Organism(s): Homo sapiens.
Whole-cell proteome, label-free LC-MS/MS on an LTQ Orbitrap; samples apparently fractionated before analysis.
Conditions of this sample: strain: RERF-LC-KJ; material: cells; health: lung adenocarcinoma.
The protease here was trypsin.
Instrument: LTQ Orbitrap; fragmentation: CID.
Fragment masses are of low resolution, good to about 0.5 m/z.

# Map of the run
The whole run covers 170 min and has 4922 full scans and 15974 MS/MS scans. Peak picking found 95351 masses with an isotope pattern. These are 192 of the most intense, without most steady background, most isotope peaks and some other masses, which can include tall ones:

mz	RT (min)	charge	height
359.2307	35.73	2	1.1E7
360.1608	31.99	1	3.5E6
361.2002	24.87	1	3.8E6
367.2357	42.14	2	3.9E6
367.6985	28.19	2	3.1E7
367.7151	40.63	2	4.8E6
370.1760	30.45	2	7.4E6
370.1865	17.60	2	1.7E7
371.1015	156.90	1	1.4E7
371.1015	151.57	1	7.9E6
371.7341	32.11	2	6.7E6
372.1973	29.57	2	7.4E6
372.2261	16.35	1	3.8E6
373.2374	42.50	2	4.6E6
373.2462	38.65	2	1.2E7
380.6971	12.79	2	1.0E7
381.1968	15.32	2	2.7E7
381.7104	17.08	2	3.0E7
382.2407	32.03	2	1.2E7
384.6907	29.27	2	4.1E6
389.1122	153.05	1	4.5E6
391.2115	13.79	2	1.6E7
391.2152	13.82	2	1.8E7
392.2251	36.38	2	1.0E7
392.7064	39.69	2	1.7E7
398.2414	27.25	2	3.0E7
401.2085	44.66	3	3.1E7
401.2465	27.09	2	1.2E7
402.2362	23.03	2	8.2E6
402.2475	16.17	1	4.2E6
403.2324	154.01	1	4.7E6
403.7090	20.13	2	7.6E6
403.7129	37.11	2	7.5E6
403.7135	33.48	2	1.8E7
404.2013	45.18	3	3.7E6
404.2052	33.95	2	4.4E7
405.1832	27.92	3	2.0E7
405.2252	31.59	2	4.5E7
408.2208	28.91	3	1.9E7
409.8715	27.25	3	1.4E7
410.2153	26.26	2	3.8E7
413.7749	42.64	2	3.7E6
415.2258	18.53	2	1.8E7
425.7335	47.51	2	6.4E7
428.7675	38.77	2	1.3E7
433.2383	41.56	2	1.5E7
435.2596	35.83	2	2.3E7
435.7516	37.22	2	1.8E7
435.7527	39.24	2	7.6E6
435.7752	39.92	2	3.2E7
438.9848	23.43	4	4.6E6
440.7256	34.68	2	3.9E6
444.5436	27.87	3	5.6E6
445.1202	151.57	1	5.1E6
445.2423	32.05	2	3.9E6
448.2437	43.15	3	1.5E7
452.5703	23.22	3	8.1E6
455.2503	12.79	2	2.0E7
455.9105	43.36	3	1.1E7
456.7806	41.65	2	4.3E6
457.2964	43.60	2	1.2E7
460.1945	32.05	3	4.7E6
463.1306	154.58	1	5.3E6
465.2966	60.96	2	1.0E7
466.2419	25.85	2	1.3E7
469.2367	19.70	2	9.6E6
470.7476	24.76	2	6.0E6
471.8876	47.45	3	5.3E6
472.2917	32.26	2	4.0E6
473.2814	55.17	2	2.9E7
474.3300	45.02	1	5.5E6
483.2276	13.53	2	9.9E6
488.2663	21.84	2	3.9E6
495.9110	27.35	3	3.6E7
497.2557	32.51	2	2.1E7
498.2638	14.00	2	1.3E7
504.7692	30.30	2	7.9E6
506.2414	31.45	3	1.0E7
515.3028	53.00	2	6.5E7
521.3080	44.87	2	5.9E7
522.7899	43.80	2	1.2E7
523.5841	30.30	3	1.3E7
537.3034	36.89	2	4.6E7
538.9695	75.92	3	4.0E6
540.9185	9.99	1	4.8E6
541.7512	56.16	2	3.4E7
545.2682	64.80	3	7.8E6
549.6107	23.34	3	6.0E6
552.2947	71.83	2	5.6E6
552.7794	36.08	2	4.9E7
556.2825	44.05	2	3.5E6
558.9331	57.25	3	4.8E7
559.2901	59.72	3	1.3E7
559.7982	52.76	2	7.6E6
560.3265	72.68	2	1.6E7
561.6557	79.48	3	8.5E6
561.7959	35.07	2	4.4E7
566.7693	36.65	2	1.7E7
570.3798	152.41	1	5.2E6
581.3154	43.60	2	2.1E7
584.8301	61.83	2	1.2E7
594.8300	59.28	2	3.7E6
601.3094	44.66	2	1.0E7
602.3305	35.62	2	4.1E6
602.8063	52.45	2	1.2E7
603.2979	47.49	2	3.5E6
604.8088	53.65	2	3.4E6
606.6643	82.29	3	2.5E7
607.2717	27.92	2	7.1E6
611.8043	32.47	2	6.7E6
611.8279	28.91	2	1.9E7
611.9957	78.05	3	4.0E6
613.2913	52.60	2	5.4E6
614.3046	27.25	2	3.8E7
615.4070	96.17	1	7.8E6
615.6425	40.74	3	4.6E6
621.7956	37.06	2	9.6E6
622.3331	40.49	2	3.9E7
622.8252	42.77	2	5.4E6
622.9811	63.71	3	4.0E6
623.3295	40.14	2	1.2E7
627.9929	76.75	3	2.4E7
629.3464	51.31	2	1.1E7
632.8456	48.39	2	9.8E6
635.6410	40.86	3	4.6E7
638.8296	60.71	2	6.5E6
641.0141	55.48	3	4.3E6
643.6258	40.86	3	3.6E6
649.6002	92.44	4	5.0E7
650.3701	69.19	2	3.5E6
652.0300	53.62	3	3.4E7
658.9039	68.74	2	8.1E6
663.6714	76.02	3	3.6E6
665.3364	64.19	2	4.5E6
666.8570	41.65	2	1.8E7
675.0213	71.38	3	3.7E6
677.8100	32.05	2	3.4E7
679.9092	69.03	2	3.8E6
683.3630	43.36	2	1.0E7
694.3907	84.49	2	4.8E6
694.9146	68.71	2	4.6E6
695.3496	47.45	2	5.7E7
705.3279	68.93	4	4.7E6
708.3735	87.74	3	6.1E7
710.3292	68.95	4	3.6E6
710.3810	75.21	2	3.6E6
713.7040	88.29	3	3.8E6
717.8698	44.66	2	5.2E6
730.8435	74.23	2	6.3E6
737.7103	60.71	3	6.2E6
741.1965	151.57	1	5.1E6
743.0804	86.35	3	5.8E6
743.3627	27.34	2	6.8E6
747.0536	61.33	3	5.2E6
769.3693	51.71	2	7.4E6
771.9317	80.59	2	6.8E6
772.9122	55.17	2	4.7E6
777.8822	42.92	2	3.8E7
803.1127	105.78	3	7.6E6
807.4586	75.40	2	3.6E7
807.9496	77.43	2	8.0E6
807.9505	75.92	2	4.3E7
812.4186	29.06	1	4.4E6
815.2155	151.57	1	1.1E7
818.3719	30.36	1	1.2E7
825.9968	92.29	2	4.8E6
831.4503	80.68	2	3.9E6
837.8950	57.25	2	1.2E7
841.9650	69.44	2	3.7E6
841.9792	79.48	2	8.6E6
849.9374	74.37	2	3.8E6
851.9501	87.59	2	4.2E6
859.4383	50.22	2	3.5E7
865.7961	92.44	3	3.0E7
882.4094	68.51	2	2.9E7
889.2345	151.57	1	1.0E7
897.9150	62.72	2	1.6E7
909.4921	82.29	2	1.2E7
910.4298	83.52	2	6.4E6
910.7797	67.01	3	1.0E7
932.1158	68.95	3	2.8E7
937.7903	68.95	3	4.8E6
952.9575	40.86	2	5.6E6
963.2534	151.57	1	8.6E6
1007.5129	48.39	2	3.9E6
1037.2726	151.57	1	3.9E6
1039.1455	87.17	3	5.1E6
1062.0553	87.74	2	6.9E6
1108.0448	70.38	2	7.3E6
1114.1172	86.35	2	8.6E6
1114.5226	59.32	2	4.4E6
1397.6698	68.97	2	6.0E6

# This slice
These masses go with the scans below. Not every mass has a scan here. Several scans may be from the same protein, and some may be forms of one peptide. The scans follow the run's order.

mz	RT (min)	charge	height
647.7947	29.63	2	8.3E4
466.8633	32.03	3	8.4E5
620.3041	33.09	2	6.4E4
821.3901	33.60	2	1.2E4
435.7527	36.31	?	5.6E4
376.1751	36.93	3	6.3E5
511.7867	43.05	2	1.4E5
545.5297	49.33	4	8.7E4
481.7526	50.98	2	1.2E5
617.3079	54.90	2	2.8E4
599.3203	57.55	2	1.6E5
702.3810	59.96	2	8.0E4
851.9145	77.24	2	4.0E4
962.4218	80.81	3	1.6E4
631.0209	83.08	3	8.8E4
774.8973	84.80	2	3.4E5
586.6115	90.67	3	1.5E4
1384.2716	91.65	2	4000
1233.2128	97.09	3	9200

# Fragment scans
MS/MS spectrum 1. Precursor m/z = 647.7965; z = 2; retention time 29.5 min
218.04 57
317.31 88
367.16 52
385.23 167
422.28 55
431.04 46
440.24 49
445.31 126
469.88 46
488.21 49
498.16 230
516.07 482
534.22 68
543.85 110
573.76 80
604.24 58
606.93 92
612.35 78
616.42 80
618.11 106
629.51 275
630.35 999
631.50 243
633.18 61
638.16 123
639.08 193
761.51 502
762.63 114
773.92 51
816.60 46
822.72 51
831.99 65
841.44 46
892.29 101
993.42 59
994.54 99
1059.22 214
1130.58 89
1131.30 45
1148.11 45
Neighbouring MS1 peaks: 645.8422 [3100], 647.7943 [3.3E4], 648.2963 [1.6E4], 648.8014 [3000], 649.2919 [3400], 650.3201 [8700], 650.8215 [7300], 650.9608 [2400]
What each peak is: [(218.04, "y2 +AK"), (317.31, "y3 +V"), (445.31, "y4 +Q"), (630.35, "y6 +GQ"), (761.51, "y7 +M"), (892.29, "y8 +M"), (993.42, "y9 +T"), (534.22, "b5"), (612.35, "y6-H2O"), (385.23, "b4-H2O"), (516.07, "b5-H2O"), (1130.58, "b11-H2O"), (1131.30, "b11-NH3"), (639.08, "precursor-H2O²⁺"), (631.50, "y6 iso1"), (762.63, "y7 iso1")]
Best hit: EGDTMMGQQVAK (prob. 0.99)

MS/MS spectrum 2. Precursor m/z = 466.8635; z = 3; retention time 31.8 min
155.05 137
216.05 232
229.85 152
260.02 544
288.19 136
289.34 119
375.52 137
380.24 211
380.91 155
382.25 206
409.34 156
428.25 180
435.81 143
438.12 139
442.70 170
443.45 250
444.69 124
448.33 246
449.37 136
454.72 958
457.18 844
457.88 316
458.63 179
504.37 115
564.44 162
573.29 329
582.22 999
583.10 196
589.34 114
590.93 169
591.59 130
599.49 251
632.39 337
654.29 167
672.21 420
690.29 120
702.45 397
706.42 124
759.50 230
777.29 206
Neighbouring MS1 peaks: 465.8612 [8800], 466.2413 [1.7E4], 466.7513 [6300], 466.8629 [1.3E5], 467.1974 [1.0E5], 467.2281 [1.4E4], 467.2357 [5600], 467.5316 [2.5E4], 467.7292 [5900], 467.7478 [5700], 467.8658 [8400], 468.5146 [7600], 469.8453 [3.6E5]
What each peak is: none made
Best hit: no peptide assigned

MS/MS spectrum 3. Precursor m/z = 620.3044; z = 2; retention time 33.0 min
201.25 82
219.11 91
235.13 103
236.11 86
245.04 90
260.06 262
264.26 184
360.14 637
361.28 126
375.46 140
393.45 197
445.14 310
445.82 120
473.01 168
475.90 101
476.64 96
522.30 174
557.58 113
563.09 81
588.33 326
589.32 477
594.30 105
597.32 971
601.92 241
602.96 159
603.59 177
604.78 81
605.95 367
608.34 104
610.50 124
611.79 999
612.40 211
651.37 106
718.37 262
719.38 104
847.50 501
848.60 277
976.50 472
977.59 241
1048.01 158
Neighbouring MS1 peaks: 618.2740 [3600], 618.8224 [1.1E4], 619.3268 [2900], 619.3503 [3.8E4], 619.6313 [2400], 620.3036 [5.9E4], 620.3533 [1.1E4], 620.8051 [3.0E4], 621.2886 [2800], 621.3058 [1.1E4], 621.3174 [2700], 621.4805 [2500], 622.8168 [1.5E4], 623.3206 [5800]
What each peak is: [(393.45, "y3 +VFK"), (522.30, "y4 +E"), (651.37, "y5 +E"), (589.32, "b5"), (718.37, "b6 +E"), (847.50, "b7 +E"), (719.38, "b6 iso1"), (848.60, "b7 iso1")]
Best hit: TC[+71.0371]EALEEVFK (prob. 0.50) or FDEIVNM[+15.9949]LDK (prob. 0.05) or none of these (prob. 0.45)
Another sequence also explains some of the peaks.

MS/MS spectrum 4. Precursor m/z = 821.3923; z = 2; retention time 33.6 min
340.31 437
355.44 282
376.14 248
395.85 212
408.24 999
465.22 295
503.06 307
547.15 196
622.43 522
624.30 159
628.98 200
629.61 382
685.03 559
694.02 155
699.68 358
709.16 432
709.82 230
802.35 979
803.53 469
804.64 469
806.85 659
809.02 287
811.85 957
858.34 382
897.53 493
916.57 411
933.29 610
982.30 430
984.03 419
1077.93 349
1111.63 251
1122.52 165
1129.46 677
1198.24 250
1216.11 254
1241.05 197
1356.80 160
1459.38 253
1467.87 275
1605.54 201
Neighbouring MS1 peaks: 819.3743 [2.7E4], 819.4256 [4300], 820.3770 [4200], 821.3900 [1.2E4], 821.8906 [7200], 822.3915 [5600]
What each peak is: [(408.24, "y4"), (622.43, "y6 +TI"), (709.16, "y7 +S"), (355.44, "y7²⁺"), (982.30, "y9 +C[+71.0371]V"), (1111.63, "y10 +E"), (685.03, "y12²⁺ +QE"), (1467.87, "y13 +V"), (933.29, "b8"), (395.85, "y8-H2O²⁺"), (547.15, "y10-H2O²⁺")]
Best hit: SSVQEEC[+71.0371]VSTISSSK (prob. 0.90)

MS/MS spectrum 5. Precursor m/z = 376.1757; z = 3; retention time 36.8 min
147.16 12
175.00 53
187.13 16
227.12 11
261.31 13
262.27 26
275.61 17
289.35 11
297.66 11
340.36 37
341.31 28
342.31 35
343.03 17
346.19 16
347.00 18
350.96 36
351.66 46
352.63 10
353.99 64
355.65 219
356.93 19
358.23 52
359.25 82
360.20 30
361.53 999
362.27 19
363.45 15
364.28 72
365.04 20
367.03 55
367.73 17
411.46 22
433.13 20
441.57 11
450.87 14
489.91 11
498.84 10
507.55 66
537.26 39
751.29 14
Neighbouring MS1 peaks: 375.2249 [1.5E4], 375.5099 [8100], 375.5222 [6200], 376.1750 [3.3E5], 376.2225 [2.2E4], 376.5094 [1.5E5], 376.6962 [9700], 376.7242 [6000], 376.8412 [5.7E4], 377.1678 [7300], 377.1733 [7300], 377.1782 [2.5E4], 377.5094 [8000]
What each peak is: [(340.36, "y6²⁺")]
Best hit: DDSETGFNLK selected as M+1 (prob. 0.65) or QSM(ox)SSQSLDK (prob. 0.05) or none of these (prob. 0.30)
Another sequence also explains some of the peaks.

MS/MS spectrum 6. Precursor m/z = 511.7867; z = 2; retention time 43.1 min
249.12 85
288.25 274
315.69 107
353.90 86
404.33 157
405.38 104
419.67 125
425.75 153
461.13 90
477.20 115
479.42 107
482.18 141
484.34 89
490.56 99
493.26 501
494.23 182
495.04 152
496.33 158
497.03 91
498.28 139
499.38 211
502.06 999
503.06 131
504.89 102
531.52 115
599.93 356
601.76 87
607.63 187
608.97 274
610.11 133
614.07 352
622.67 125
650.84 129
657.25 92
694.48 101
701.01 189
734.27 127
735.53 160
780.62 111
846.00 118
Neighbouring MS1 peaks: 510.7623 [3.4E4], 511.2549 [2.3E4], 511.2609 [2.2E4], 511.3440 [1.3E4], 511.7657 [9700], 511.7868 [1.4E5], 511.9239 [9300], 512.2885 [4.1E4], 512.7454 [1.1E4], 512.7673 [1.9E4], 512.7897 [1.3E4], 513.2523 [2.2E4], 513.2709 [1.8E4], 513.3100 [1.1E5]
What each peak is: [(735.53, "y7"), (288.25, "b3 +GET"), (498.28, "b5 +LP"), (694.48, "b7 +VP")]
Best hit: GETLPVPGPR (prob. 0.75) or none of these (prob. 0.25)

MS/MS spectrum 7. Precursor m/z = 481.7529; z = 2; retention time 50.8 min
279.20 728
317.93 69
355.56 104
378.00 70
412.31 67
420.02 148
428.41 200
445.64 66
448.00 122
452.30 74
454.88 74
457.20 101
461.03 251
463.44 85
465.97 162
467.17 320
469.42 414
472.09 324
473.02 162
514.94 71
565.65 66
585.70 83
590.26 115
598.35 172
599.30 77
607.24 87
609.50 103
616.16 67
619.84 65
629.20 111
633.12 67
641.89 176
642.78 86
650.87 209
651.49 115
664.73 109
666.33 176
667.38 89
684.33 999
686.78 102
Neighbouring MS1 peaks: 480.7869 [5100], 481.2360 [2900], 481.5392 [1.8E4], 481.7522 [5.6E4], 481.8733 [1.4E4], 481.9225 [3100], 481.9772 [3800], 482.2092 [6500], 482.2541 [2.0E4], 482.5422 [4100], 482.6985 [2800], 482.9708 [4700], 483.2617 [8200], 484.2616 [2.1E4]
What each peak is: [(428.41, "b4")]
Best hit: KNKGSGSLDG (prob. 0.60) or none of these (prob. 0.40)

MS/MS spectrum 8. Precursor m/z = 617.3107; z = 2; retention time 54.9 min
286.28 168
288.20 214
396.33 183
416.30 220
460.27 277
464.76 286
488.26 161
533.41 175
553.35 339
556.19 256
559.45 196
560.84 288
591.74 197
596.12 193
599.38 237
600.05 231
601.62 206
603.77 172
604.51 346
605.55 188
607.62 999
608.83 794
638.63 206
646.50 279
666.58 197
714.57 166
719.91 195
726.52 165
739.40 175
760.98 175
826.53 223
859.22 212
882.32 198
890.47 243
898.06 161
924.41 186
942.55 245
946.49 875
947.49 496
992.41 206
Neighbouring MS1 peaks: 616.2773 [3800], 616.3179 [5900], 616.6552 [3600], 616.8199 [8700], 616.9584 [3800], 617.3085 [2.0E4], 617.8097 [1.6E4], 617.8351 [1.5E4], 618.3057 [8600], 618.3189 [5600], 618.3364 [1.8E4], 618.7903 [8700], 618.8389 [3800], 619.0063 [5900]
What each peak is: [(460.27, "y4"), (559.45, "y5 +V"), (859.22, "y7 +WN"), (946.49, "y8 +S"), (560.84, "y9²⁺ +C[+71.0371]"), (533.41, "a4"), (288.20, "y2 or b2"), (947.49, "y8 iso1")]
Best hit: IC[+71.0371]SWNVDGLR (prob. 0.90)

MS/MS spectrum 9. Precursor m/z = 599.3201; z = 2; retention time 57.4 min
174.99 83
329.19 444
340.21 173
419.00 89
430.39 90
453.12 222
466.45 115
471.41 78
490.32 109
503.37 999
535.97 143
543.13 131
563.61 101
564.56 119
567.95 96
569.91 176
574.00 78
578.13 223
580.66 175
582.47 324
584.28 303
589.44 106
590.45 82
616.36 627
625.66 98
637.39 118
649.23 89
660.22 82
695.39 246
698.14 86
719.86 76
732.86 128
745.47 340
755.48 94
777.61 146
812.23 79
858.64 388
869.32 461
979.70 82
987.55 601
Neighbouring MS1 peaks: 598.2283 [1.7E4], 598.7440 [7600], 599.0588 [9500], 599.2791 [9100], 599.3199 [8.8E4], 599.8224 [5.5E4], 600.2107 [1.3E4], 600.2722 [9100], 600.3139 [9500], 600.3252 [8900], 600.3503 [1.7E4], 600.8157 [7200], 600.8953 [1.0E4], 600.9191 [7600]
What each peak is: [(174.99, "y1 +R"), (329.19, "y3 +PG"), (503.37, "y4 +C[+71.0371]"), (616.36, "y5 +L"), (745.47, "y6 +E"), (858.64, "y7 +L"), (987.55, "y8 +E"), (340.21, "b3 +PLE"), (453.12, "b4 +L"), (582.47, "b5 +E"), (695.39, "b6 +L"), (869.32, "b7 +C[+71.0371]")]
Best hit: PLELELC[+71.0371]PGR (prob. 0.90)

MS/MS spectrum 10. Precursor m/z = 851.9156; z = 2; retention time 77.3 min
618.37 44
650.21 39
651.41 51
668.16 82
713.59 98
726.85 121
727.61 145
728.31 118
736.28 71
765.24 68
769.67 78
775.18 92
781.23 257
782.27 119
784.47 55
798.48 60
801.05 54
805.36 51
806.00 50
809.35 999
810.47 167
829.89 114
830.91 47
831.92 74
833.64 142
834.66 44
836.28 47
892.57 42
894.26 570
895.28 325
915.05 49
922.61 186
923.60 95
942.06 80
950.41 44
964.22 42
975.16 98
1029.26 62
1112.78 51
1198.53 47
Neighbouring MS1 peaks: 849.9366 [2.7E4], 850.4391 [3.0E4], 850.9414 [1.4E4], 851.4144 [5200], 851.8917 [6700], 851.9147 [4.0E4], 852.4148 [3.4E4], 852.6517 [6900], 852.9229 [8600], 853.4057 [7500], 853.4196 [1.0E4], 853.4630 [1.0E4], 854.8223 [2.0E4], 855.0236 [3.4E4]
What each peak is: [(809.35, "y6"), (1198.53, "y9 +YLL"), (668.16, "b5"), (781.23, "b6 +L"), (894.26, "b7 +L"), (650.21, "b5-H2O"), (782.27, "b6 iso1"), (810.47, "y6 iso1"), (895.28, "b7 iso1")]
Best hit: FIEDYLLPDTC[+71.0371]FR (prob. 0.90)

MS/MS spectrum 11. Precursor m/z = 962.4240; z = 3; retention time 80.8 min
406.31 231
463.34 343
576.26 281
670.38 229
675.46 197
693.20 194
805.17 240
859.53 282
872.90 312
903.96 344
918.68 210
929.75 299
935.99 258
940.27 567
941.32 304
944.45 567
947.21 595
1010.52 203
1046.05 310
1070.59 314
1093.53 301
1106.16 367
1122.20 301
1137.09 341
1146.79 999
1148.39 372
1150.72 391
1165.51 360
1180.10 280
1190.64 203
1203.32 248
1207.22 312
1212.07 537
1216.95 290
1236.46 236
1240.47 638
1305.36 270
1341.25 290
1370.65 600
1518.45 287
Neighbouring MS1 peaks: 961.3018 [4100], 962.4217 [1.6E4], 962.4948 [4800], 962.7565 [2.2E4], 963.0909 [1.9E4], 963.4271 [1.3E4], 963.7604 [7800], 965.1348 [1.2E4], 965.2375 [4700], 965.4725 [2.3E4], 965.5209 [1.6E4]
What each peak is: [(406.31, "y3 +QMK"), (463.34, "y4 +G"), (576.26, "y5 +I"), (675.46, "y6 +V"), (1148.39, "y20²⁺"), (1190.64, "b10"), (1305.36, "b11 +D"), (1518.45, "b13 +NV"), (1106.16, "b20²⁺"), (1212.07, "b22²⁺ +VI"), (1240.47, "b23²⁺ +G"), (1236.46, "y11-NH3"), (1146.79, "b21-H2O²⁺"), (1203.32, "b22-H2O²⁺")]
Best hit: ASPDGYDC[+71.0371]YFDNVGGEFSNTVIGQMK (prob. 0.90)

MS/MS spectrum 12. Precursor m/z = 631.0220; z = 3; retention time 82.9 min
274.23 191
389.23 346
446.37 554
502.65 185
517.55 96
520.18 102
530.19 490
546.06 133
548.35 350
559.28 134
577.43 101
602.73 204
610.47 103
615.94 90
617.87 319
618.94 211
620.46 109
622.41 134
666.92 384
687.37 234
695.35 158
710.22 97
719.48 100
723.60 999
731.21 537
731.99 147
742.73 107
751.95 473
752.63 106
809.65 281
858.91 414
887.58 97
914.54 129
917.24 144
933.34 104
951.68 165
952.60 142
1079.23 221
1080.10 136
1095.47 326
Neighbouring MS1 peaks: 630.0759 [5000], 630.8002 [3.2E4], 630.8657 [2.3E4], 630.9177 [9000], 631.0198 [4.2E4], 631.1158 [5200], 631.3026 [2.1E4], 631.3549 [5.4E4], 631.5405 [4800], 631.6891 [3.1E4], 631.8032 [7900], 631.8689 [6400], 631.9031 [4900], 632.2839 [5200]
What each peak is: [(274.23, "y2 +VR"), (389.23, "y3 +D"), (559.28, "y5 +LG"), (687.37, "y6 +Q"), (887.58, "y8 +EA"), (502.65, "b10²⁺"), (602.73, "b12²⁺ +EA"), (666.92, "b13²⁺ +Q"), (723.60, "b14²⁺ +L"), (751.95, "b15²⁺ +G"), (809.65, "b16²⁺ +D"), (858.91, "b17²⁺ +V"), (620.46, "y12-H2O²⁺"), (719.48, "a7"), (446.37, "y4 or b9²⁺")]
Best hit: AHIQALISGIEAQLGDVR (prob. 0.90)

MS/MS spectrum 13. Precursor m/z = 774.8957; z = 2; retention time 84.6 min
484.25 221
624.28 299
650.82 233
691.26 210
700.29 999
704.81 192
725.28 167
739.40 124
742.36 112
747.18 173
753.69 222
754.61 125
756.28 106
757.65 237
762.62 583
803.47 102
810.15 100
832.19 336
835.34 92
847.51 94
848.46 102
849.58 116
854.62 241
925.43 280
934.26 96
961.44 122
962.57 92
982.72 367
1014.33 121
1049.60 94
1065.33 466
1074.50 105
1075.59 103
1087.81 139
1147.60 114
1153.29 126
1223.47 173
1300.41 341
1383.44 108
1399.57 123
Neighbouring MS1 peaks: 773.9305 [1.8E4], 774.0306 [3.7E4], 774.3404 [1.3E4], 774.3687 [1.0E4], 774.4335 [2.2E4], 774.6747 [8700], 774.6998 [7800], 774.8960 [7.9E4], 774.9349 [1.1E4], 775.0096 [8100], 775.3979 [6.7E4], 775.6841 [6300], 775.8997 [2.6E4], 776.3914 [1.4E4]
What each peak is: [(700.29, "y6"), (934.26, "y8 +FS"), (1049.60, "y9 +D"), (762.62, "b6"), (849.58, "b7 +S")]
Best hit: C[+71.0371]LIVDFSNPEVNK (prob. 0.55) or none of these (prob. 0.45)

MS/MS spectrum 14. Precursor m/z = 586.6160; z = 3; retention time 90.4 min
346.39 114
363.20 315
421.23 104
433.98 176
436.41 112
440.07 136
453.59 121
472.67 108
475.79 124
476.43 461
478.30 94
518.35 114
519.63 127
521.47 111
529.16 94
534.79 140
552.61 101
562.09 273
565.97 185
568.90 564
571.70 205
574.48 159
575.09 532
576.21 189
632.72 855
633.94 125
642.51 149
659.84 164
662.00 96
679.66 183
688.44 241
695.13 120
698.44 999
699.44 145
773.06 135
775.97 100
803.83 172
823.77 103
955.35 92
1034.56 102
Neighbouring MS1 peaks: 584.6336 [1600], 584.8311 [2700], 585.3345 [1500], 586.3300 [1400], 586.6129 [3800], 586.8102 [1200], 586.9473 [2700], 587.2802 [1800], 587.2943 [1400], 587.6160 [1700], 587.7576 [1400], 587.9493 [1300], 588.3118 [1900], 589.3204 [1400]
What each peak is: [(698.44, "y12²⁺"), (363.20, "b3 +C[+71.0371]ST"), (476.43, "b4 +I"), (575.09, "b10²⁺")]
Best hit: C[+71.0371]STIMINGEEHPLDK (prob. 0.90)

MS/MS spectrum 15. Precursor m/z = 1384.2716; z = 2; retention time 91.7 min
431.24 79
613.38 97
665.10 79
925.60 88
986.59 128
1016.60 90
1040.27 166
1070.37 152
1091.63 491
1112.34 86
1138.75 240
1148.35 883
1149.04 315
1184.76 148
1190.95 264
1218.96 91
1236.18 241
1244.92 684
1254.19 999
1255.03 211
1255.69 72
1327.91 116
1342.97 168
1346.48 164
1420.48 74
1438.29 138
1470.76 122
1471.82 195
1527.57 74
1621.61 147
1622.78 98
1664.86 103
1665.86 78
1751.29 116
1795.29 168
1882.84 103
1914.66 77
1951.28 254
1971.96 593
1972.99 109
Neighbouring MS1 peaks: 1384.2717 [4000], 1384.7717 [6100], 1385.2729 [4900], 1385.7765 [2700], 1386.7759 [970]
What each peak is: [(1470.76, "y16"), (1664.86, "y18 +GH"), (1914.66, "y20 +YS"), (1971.96, "y21 +G"), (986.59, "y21²⁺"), (1091.63, "y23²⁺ +PI"), (1148.35, "y24²⁺ +I"), (1254.19, "y26²⁺ +PD"), (1327.91, "y27²⁺ +F"), (1016.60, "b9"), (1527.57, "b14"), (665.10, "b6-H2O"), (1070.37, "y12 or b21²⁺"), (1665.86, "y18 iso1"), (1972.99, "y21 iso1")]
Best hit: LFPDIPIGYSGHETGIAISVAAVALGAK (prob. 0.90)

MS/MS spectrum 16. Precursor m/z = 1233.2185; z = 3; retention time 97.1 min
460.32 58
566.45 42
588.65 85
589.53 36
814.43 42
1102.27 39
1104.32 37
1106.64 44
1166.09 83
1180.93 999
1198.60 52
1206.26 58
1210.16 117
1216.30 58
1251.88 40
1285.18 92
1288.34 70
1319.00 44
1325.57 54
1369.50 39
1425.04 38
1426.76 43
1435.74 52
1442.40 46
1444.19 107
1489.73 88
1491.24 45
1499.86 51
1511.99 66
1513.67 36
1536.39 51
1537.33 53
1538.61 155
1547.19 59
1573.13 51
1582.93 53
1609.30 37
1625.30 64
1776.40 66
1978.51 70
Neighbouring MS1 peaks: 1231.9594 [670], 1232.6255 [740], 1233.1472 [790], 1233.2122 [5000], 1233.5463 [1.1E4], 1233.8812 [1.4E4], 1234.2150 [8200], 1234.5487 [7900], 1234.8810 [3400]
What each peak is: none made
Best hit: no reliable match

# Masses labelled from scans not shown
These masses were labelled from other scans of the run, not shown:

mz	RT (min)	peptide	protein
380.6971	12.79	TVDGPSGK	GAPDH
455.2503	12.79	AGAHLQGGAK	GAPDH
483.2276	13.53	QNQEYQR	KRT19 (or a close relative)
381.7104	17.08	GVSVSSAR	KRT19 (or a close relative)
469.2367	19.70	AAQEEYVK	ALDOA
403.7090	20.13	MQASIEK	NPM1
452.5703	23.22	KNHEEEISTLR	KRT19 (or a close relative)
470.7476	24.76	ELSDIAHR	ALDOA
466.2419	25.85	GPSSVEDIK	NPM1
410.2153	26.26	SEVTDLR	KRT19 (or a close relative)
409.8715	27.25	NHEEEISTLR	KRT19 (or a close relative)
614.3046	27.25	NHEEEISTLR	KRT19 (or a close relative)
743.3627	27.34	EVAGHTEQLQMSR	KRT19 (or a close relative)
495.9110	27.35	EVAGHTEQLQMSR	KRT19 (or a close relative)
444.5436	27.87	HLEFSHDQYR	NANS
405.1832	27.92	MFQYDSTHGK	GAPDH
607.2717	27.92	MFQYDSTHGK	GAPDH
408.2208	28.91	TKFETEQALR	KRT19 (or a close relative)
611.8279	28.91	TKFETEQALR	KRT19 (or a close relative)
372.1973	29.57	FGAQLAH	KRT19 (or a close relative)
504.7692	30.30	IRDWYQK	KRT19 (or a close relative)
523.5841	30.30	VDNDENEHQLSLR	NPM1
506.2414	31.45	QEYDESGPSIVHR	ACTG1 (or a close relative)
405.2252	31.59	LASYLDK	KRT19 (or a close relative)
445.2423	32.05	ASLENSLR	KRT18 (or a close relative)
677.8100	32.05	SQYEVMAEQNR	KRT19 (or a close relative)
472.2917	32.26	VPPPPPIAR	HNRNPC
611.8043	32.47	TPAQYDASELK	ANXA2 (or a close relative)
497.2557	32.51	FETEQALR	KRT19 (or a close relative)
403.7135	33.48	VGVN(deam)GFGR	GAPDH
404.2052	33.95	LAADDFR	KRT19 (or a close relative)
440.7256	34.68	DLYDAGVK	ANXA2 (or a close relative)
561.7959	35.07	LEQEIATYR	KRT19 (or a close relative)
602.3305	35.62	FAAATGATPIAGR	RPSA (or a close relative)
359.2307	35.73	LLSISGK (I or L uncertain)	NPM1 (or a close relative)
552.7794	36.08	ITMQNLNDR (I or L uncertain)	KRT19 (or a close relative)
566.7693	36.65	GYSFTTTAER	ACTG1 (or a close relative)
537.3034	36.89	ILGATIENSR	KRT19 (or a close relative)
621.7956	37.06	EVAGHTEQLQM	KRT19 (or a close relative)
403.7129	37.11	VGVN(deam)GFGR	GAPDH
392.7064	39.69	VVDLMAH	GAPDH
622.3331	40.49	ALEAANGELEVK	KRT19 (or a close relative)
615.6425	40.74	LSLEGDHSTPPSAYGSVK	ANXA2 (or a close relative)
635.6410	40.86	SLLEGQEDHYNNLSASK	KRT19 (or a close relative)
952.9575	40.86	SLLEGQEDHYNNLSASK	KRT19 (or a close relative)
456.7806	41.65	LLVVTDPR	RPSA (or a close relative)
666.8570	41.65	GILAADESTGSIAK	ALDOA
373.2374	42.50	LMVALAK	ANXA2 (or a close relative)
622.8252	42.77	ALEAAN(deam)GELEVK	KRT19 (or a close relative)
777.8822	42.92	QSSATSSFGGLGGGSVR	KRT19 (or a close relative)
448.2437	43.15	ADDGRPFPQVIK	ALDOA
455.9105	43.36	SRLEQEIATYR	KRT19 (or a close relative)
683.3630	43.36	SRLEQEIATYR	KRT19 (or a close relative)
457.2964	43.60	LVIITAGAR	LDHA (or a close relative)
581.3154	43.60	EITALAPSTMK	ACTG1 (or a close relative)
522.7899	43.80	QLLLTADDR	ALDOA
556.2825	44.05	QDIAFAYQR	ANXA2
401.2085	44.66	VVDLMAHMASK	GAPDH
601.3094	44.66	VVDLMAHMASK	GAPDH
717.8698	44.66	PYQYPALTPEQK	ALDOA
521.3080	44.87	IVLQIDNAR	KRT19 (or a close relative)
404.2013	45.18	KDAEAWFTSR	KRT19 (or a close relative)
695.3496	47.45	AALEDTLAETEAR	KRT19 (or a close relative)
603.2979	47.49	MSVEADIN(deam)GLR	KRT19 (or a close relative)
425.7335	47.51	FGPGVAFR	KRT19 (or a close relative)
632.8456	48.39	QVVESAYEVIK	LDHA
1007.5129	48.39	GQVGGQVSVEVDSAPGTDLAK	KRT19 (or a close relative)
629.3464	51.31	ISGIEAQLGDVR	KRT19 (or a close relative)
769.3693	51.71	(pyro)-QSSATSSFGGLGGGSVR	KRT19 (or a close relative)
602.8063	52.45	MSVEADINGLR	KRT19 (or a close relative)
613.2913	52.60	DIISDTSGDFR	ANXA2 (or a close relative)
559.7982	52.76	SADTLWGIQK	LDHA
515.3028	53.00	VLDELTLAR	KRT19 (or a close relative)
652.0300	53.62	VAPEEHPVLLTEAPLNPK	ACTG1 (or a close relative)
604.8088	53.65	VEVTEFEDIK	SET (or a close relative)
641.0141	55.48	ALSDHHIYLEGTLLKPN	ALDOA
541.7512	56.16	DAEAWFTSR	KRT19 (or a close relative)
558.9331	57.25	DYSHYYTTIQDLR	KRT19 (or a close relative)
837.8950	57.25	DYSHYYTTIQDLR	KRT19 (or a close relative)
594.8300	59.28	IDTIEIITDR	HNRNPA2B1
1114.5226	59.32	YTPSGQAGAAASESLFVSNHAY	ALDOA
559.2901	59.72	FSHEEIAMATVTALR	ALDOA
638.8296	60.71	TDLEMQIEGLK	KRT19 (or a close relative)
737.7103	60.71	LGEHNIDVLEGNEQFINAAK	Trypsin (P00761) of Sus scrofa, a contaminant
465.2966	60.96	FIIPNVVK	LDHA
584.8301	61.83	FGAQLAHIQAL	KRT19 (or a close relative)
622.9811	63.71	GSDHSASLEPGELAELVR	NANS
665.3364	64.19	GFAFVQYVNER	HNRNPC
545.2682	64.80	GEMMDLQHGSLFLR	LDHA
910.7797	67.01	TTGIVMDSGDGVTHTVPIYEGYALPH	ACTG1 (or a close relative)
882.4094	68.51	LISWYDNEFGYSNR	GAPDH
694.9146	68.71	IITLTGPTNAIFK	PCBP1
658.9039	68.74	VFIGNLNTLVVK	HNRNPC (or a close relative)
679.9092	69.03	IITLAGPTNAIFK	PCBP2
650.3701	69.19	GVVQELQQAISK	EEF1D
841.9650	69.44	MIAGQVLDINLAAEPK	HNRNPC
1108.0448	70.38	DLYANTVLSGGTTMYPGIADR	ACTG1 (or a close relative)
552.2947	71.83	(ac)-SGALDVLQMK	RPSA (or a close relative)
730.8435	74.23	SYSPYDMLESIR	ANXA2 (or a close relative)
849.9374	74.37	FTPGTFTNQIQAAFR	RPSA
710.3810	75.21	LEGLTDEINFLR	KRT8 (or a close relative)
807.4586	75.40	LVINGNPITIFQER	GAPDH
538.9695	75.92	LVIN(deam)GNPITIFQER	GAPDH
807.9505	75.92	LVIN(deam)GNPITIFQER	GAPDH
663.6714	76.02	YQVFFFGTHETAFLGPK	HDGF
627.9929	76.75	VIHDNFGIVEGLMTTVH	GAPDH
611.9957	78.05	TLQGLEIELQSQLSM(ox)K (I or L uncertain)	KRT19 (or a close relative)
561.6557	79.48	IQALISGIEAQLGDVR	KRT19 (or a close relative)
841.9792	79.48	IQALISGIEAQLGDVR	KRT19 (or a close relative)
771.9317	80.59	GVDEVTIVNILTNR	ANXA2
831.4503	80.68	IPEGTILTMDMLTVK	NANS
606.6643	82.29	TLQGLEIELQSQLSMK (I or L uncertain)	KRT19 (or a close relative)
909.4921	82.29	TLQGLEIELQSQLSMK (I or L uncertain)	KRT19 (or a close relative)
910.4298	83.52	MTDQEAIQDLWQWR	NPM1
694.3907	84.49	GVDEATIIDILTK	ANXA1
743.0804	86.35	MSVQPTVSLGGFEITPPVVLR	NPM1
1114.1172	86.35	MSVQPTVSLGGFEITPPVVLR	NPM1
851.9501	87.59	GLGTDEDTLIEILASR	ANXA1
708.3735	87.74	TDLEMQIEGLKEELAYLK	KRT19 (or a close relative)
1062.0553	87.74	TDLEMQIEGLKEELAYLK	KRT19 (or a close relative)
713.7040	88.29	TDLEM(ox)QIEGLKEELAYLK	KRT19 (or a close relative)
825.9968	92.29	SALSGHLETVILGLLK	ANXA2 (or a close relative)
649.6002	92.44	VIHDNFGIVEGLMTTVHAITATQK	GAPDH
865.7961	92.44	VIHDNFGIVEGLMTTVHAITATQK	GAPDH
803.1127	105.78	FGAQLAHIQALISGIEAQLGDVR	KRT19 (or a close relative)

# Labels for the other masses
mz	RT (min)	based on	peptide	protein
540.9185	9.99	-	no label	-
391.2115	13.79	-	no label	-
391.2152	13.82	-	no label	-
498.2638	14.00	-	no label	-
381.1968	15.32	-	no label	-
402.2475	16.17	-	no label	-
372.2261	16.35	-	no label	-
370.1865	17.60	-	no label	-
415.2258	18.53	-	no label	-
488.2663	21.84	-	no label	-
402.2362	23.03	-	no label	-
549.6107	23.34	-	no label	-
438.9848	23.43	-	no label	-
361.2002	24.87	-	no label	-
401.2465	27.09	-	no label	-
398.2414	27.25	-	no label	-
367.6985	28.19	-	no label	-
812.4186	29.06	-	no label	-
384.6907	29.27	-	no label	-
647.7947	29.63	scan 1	EGDTMMGQQVAK	PTGR1
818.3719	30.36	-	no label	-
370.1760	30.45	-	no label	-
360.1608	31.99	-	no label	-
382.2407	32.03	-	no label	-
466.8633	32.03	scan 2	no label	-
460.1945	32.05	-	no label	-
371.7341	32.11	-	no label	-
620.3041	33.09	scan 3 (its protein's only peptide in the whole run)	TC[+71.0371]EALEEVFK (uncertain)	PPP1R37, if the peptide is right (rests on one peptide)
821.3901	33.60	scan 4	SSVQEEC[+71.0371]VSTISSSK	TRMT10C
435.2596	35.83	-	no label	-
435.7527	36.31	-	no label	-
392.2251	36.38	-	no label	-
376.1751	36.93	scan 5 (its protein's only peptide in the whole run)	DDSETGFNLK selected as M+1 (uncertain)	CPTP, if the peptide is right (rests on one peptide)
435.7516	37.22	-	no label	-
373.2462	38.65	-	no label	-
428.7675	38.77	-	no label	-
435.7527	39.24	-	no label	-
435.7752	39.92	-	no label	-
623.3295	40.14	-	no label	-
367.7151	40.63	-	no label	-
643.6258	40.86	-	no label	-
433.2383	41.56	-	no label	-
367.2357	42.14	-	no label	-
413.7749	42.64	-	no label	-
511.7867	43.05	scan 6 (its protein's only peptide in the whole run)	GETLPVPGPR (uncertain)	PEX6, if the peptide is right (rests on one peptide)
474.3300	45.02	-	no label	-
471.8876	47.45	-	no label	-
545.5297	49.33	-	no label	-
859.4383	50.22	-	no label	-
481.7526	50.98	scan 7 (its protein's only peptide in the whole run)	KNKGSGSLDG (uncertain)	NKIRAS2, if the peptide is right (rests on one peptide)
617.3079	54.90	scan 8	IC[+71.0371]SWNVDGLR	APEX1
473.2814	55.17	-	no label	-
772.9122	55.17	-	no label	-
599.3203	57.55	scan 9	PLELELC[+71.0371]PGR	NANS
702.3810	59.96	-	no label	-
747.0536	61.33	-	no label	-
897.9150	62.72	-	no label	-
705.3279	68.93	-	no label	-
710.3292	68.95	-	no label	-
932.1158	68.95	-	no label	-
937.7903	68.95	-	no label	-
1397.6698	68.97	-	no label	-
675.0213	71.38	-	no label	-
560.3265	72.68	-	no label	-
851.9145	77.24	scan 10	FIEDYLLPDTC[+71.0371]FR	OAS1
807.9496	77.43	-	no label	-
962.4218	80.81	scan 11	ASPDGYDC[+71.0371]YFDNVGGEFSNTVIGQMK	PTGR1
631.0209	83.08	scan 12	AHIQALISGIEAQLGDVR	KRT19 (or a close relative)
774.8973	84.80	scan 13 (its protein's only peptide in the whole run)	C[+71.0371]LIVDFSNPEVNK (uncertain)	UBA6, if the peptide is right (rests on one peptide)
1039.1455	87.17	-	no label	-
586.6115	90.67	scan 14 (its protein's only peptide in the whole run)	C[+71.0371]STIMINGEEHPLDK	ATP12A (rests on one peptide)
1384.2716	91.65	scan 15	LFPDIPIGYSGHETGIAISVAAVALGAK	NANS
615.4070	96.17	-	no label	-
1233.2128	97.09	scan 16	no label	-
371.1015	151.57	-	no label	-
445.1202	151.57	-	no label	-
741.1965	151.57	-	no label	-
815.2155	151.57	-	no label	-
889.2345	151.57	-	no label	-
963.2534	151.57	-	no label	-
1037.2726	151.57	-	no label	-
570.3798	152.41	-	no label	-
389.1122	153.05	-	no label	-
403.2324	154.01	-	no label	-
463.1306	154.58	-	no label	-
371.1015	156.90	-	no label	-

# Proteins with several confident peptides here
- Scans 1 and 11: 2 peptides of Prostaglandin reductase 1 (PTGR1, Q14914). These scans cover residues 59-70 and 206-231 of its 329 residues.
- Scans 9 and 15: 2 peptides of N-acetylneuraminate-9-phosphate synthase (NANS, Q9NR45). These scans cover residues 2-11 and 206-233 of its 359 residues.